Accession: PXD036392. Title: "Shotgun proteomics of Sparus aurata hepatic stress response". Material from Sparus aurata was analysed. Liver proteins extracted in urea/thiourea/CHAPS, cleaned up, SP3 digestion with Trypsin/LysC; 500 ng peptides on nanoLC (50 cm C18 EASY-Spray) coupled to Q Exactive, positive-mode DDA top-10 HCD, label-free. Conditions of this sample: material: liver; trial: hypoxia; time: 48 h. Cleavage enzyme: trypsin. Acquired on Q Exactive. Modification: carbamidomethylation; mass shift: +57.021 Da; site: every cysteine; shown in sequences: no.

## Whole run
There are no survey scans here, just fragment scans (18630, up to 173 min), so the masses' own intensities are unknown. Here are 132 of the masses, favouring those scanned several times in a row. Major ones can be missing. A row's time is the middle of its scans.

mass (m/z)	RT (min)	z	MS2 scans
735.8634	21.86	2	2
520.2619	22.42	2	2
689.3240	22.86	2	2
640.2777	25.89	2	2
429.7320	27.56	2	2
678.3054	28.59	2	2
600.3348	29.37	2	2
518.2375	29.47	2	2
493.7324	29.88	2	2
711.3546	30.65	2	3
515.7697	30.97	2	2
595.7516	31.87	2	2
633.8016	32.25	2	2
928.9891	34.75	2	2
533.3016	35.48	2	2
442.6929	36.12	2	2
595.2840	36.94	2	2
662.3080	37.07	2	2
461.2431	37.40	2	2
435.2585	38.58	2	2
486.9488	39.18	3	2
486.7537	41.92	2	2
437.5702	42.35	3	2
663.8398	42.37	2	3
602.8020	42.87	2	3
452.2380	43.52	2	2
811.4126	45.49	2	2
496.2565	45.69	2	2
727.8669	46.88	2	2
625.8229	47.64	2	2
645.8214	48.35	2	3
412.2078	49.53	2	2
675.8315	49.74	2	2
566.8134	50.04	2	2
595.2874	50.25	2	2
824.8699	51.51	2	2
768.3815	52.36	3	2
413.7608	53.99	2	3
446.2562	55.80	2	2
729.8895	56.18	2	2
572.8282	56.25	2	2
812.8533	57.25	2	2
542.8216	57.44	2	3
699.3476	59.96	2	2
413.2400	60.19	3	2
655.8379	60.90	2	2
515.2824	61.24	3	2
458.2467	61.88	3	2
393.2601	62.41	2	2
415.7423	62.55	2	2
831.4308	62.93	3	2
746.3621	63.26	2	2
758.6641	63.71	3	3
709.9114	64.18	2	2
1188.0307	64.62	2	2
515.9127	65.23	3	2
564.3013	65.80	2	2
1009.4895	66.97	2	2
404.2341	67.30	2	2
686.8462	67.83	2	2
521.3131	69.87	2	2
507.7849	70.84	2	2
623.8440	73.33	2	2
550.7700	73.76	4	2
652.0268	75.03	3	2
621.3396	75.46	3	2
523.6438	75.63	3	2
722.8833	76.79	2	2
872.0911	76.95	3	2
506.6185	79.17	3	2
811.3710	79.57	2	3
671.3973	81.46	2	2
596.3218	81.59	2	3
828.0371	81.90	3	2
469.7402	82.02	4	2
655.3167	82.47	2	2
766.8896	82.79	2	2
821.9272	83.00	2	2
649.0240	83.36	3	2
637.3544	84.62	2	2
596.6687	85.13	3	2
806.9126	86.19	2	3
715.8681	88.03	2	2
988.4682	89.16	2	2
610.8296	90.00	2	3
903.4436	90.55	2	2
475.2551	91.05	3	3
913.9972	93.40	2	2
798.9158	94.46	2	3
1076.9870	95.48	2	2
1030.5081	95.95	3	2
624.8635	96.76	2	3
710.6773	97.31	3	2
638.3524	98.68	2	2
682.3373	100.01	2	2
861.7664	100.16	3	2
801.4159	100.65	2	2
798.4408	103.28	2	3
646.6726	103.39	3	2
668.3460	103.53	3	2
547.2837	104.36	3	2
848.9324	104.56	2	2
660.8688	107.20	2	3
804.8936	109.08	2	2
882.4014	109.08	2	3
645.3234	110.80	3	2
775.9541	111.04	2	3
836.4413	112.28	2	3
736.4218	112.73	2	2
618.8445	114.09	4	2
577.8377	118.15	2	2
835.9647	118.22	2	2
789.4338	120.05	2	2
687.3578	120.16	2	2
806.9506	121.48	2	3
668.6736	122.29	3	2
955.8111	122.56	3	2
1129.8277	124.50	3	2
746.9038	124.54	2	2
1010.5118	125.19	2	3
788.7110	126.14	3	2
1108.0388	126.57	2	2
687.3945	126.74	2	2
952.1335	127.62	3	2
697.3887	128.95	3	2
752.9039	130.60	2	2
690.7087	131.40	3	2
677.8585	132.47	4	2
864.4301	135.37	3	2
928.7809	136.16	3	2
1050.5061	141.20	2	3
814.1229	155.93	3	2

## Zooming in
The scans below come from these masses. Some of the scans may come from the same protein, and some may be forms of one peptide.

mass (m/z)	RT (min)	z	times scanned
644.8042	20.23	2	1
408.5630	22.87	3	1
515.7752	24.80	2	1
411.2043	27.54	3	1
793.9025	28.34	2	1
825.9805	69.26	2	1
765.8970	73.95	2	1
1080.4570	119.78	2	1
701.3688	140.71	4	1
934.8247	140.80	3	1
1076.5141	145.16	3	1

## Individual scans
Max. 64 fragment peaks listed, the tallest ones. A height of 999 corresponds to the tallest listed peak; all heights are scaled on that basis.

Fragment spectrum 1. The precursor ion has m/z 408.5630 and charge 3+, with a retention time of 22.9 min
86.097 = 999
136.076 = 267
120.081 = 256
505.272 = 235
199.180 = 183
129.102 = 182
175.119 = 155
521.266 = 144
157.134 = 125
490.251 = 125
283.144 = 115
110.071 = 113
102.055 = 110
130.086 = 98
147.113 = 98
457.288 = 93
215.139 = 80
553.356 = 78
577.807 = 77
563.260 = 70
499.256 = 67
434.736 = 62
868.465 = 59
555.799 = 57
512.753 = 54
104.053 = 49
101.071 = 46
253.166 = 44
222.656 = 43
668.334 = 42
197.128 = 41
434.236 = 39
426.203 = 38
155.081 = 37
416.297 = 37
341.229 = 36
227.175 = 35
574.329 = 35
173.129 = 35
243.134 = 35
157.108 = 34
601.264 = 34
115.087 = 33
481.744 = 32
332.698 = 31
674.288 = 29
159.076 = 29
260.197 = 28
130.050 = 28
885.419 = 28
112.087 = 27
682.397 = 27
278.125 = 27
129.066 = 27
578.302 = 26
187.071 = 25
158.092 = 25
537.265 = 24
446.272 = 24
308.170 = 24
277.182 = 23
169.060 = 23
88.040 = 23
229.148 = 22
Labelled peaks: 147.113 [y1] | 260.197 [y2] | 416.297 [y3] | 553.356 [y4] | 277.182 [y4²⁺] | 682.397 [y5] | 868.465 [y7] | 434.736 [y7²⁺] | 499.256 [y8²⁺] | 555.799 [y9²⁺] | 227.175 [b2] | 129.102 [y1-H2O] | 130.086 [y1-NH3] | 332.698 [y5-H2O²⁺] | 490.251 [y8-H2O²⁺] | 199.180 [a2] | 159.076 [internal-EG-CO] | 169.060 [internal-EG-H2O] | 187.071 [internal-EG] | 215.139 [internal-LE-CO] | 243.134 [internal-LE] | 86.097 [immonium L/I] | 102.055 [immonium E] | 110.071 [immonium H] | 112.087 [immonium R-NH3]
Best candidate: LLEGEEHRLK [confident]
From: Lamin B2 (LMNB2, A0A671Y0Q6)

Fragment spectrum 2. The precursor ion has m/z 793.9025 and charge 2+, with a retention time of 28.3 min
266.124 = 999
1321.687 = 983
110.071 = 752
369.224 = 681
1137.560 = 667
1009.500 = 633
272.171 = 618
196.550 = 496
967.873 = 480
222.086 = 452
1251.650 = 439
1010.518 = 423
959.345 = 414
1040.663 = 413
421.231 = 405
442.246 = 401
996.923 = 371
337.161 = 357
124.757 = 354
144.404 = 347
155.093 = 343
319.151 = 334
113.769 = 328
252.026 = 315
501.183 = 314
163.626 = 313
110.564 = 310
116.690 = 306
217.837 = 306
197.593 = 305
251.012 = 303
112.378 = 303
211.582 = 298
Labelled peaks: 272.171 [y2] | 1009.500 [y9] | 1137.560 [y10] | 1321.687 [y12] | 266.124 [b2] | 337.161 [b3] | 319.151 [b3-H2O] | 110.071 [immonium H]
Best candidate: HQALQAEITGHEPR [probable]
From: Spectrin alpha chain, non-erythrocytic 1 (SPTAN1, A0A671Y1M2)

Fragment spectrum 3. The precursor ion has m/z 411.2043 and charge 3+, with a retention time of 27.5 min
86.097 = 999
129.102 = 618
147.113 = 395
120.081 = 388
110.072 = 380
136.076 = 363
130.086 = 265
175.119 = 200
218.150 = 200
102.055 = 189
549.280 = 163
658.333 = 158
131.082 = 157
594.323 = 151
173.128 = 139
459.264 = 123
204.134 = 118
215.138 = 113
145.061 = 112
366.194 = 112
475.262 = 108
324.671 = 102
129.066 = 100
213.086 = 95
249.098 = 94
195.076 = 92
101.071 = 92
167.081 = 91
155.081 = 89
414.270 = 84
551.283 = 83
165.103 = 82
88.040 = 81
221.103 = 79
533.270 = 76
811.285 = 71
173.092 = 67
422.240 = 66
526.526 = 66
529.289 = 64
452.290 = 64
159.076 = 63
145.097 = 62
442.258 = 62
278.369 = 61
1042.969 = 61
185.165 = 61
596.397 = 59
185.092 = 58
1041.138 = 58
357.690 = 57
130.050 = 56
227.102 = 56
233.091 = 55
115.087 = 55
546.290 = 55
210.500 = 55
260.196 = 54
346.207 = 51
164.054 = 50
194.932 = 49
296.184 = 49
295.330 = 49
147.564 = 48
Labelled peaks: 147.113 [y1] | 218.150 [y2] | 346.207 [y3] | 594.323 [y5] | 366.194 [y6²⁺] | 129.102 [y1-H2O] | 130.086 [y1-NH3] | 475.262 [y4-H2O] | 102.055 [a1] | 86.097 [immonium L/I] | 101.071 [immonium Q] | 110.072 [immonium H] | 120.081 [immonium F]
Best candidate: EELEHTFQAK [confident]
From: Lamin B2 (LMNB2, A0A671Y0Q6)

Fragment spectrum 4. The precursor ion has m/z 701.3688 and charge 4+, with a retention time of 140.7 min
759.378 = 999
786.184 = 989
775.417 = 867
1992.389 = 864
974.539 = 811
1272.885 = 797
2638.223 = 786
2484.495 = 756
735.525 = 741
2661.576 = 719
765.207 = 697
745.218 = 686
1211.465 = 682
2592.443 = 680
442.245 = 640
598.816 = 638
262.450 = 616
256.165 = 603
Labelled peaks: 775.417 [y6] | 974.539 [y8] | 759.378 [y13²⁺] | 256.165 [b3]
Best candidate: IAALQSFAEQLIGADHYAKPEIFNR [possible]
From: Spectrin alpha chain, non-erythrocytic 1 (SPTAN1, A0A671Y1M2), if the peptide is right

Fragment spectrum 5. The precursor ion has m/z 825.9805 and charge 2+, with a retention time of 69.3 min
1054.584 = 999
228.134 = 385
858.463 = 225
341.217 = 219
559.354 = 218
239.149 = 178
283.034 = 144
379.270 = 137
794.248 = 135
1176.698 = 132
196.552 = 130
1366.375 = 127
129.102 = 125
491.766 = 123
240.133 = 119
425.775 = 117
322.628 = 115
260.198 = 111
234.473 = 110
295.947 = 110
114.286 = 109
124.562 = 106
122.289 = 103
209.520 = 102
Labelled peaks: 559.354 [y5] | 858.463 [y8] | 1054.584 [y10] | 228.134 [b2] | 341.217 [b3]
Best candidate: LNLQKPVPSDIAISR [probable]
From: C-1-tetrahydrofolate synthase, cytoplasmic (MTHFD1, A0A671XDP2)

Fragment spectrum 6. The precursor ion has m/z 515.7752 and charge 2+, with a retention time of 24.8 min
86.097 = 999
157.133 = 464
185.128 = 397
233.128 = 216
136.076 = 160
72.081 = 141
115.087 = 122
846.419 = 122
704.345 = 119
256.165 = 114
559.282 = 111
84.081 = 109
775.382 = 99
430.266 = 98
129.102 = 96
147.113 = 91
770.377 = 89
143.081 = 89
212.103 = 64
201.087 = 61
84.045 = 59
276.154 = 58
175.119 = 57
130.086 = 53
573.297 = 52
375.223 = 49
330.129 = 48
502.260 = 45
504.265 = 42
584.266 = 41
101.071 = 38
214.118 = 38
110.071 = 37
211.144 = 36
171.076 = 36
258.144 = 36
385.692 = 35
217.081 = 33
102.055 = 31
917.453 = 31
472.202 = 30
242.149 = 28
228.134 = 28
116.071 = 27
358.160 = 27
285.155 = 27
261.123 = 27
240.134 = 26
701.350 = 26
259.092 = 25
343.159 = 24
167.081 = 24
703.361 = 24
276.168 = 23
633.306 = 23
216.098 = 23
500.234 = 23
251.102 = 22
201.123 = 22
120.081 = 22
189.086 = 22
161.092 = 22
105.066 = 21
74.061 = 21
Labelled peaks: 147.113 [y1] | 276.154 [y2] | 375.223 [y3] | 504.265 [y4] | 633.306 [y5] | 704.345 [y6] | 775.382 [y7] | 846.419 [y8] | 917.453 [y9] | 185.128 [b2] | 256.165 [b3] | 129.102 [y1-H2O] | 130.086 [y1-NH3] | 258.144 [y2-H2O] | 157.133 [a2] | 115.087 [internal-AA-CO] | 143.081 [internal-AA] | 201.087 [internal-AE] | 214.118 [internal-AAA] | 259.092 [internal-EE] | 285.155 [internal-AAAA] | 330.129 [internal-AEE] | 343.159 [internal-AAAE] | 358.160 [internal-EEV] | 72.081 [immonium V] | 84.045 [immonium E-H2O] | 84.081 [immonium K-NH3] | 86.097 [immonium L/I] | 102.055 [immonium E]
Best candidate: LAAAAEEVEK [confident]
From: S100 calcium binding protein U (s100u, A0A671UU33)

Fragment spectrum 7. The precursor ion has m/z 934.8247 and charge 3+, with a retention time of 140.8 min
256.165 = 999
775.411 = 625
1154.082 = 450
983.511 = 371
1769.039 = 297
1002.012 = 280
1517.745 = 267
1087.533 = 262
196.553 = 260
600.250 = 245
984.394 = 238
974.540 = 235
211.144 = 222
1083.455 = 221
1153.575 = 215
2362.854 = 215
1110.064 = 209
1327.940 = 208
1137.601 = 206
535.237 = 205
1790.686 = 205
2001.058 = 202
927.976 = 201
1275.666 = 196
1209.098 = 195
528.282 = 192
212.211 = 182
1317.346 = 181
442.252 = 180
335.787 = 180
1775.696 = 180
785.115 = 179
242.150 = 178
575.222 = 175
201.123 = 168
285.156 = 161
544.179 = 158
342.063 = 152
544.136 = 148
Labelled peaks: 775.411 [y6] | 974.540 [y8] | 1137.601 [y9] | 1517.745 [y13] | 1110.064 [y19²⁺] | 1153.575 [y20²⁺] | 256.165 [b3] | 927.976 [y16-NH3²⁺] | 1209.098 [y21-NH3²⁺] | 242.150 [internal-IGA] | 1154.082 [y20²⁺ M+1]
Best candidate: IAALQSFAEQLIGADHYAKPEIFNR [probable]
From: Spectrin alpha chain, non-erythrocytic 1 (SPTAN1, A0A671Y1M2)

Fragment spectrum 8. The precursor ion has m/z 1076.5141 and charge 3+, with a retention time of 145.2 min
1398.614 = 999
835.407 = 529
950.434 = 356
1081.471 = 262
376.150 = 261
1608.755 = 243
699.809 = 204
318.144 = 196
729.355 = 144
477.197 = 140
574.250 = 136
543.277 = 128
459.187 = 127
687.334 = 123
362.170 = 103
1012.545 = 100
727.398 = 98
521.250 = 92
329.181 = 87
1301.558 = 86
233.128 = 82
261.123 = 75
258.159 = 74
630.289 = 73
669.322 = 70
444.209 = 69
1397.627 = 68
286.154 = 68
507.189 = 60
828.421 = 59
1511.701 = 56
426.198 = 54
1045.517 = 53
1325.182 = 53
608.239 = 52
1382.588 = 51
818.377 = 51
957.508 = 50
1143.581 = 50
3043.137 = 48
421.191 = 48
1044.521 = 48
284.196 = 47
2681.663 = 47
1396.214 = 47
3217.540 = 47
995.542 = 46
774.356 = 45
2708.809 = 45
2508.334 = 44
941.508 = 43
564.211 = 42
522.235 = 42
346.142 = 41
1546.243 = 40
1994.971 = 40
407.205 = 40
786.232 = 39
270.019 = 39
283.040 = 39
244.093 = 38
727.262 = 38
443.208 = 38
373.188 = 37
Labelled peaks: nothing assigned
Best candidate: unidentified

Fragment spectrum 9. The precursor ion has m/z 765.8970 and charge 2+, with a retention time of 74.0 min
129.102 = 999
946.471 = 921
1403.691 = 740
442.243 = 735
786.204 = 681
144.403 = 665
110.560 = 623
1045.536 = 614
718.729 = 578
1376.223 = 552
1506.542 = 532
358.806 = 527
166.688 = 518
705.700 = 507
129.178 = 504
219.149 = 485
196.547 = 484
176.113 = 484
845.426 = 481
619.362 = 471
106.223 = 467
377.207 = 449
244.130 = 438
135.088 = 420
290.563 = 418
Labelled peaks: 845.426 [y6] | 946.471 [y7] | 1045.536 [y8] | 244.130 [b2]
Best candidate: KDELVTNWEQIR [probable]
From: Spectrin alpha chain, non-erythrocytic 1 (SPTAN1, A0A671Y1M2)

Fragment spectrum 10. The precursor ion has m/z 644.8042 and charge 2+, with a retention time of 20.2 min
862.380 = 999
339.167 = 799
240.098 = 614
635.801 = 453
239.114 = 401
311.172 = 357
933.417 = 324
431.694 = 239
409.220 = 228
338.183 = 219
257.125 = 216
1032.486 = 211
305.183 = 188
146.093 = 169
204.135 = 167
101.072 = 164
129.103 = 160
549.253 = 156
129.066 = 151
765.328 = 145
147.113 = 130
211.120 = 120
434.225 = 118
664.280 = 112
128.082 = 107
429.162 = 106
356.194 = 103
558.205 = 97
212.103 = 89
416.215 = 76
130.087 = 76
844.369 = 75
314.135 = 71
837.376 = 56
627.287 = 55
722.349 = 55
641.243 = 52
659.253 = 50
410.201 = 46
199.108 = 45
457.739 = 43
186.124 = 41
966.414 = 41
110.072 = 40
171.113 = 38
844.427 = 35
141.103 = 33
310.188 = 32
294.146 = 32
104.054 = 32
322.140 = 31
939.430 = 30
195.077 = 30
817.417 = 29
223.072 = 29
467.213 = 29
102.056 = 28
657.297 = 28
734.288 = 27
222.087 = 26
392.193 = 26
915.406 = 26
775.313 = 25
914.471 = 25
Labelled peaks: 147.113 [y1] | 204.135 [y2] | 305.183 [y3] | 434.225 [y4] | 549.253 [y5] | 664.280 [y6] | 765.328 [y7] | 862.380 [y8] | 431.694 [y8²⁺] | 933.417 [y9] | 467.213 [y9²⁺] | 1032.486 [y10] | 257.125 [b2] | 356.194 [b3] | 129.103 [y1-H2O] | 130.087 [y1-NH3] | 186.124 [y2-H2O] | 416.215 [y4-H2O] | 844.369 [y8-H2O] | 915.406 [y9-H2O] | 239.114 [b2-H2O] | 240.098 [b2-NH3] | 338.183 [b3-H2O] | 339.167 [b3-NH3] | 409.220 [b4-H2O] | 410.201 [b4-NH3] | 722.349 [b7-H2O] | 837.376 [b8-H2O] | 966.414 [b9-H2O] | 101.072 [a1] | 635.801 [precursor-H2O²⁺] | 171.113 [internal-VA] | 199.108 [internal-PT] | 314.135 [internal-PTD] | 429.162 [internal-PTDD] | 558.205 [internal-PTDDE] | 659.253 [internal-PTDDET] | 102.056 [immonium E]
Best candidate: QQVAPTDDETGK [confident]
From: Spectrin alpha chain, non-erythrocytic 1 (SPTAN1, A0A671Y1M2)

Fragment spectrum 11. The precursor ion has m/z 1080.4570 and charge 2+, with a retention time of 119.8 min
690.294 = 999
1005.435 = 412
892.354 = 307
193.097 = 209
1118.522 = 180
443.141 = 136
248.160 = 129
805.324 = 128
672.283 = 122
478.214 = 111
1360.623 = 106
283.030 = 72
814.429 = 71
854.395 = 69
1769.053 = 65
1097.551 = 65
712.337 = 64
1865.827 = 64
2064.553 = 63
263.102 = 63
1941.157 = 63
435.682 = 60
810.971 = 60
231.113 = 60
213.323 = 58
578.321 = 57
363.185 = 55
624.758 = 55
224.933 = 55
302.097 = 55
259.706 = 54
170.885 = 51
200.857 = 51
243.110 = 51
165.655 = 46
Labelled peaks: 248.160 [y2] | 363.185 [y3] | 478.214 [y4] | 690.294 [y6] | 805.324 [y7] | 892.354 [y8] | 1005.435 [y9] | 1118.522 [y10] | 1360.623 [y12] | 672.283 [y6-H2O] | 193.097 [a2] | 243.110 [internal-NQ] | 263.102 [internal-FD] | 302.097 [internal-DEG] | 443.141 [internal-DPDD]
Best candidate: GYFDEGMNQILSDPDDDTK [confident]
From: Epiplakin 1 (EPPK1, A0A671YTV5)

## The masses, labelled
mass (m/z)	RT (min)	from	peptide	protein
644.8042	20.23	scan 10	QQVAPTDDETGK	SPTAN1
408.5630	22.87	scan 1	LLEGEEHRLK	LMNB2
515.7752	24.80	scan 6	LAAAAEEVEK	s100u
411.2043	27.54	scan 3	EELEHTFQAK	LMNB2
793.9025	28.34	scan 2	HQALQAEITGHEPR	SPTAN1
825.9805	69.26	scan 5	LNLQKPVPSDIAISR	MTHFD1
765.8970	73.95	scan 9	KDELVTNWEQIR	SPTAN1
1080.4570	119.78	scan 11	GYFDEGMNQILSDPDDDTK	EPPK1
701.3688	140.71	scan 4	IAALQSFAEQLIGADHYAKPEIFNR (uncertain)	SPTAN1, if the peptide is right
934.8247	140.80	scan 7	IAALQSFAEQLIGADHYAKPEIFNR	SPTAN1
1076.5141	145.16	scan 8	unknown	-

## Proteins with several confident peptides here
- Scans 1 and 3: 2 peptides of Lamin B2 (LMNB2, A0A671Y0Q6). These scans cover residues 259-268 and 377-386 of its 574 residues.
- Scans 2, 7, 9 and 10: 4 peptides of Spectrin alpha chain, non-erythrocytic 1 (SPTAN1, A0A671Y1M2). These scans cover residues 336-347, 826-839, 958-969 and 1484-1508 of its 2481 residues. Scan 4 may belong here too.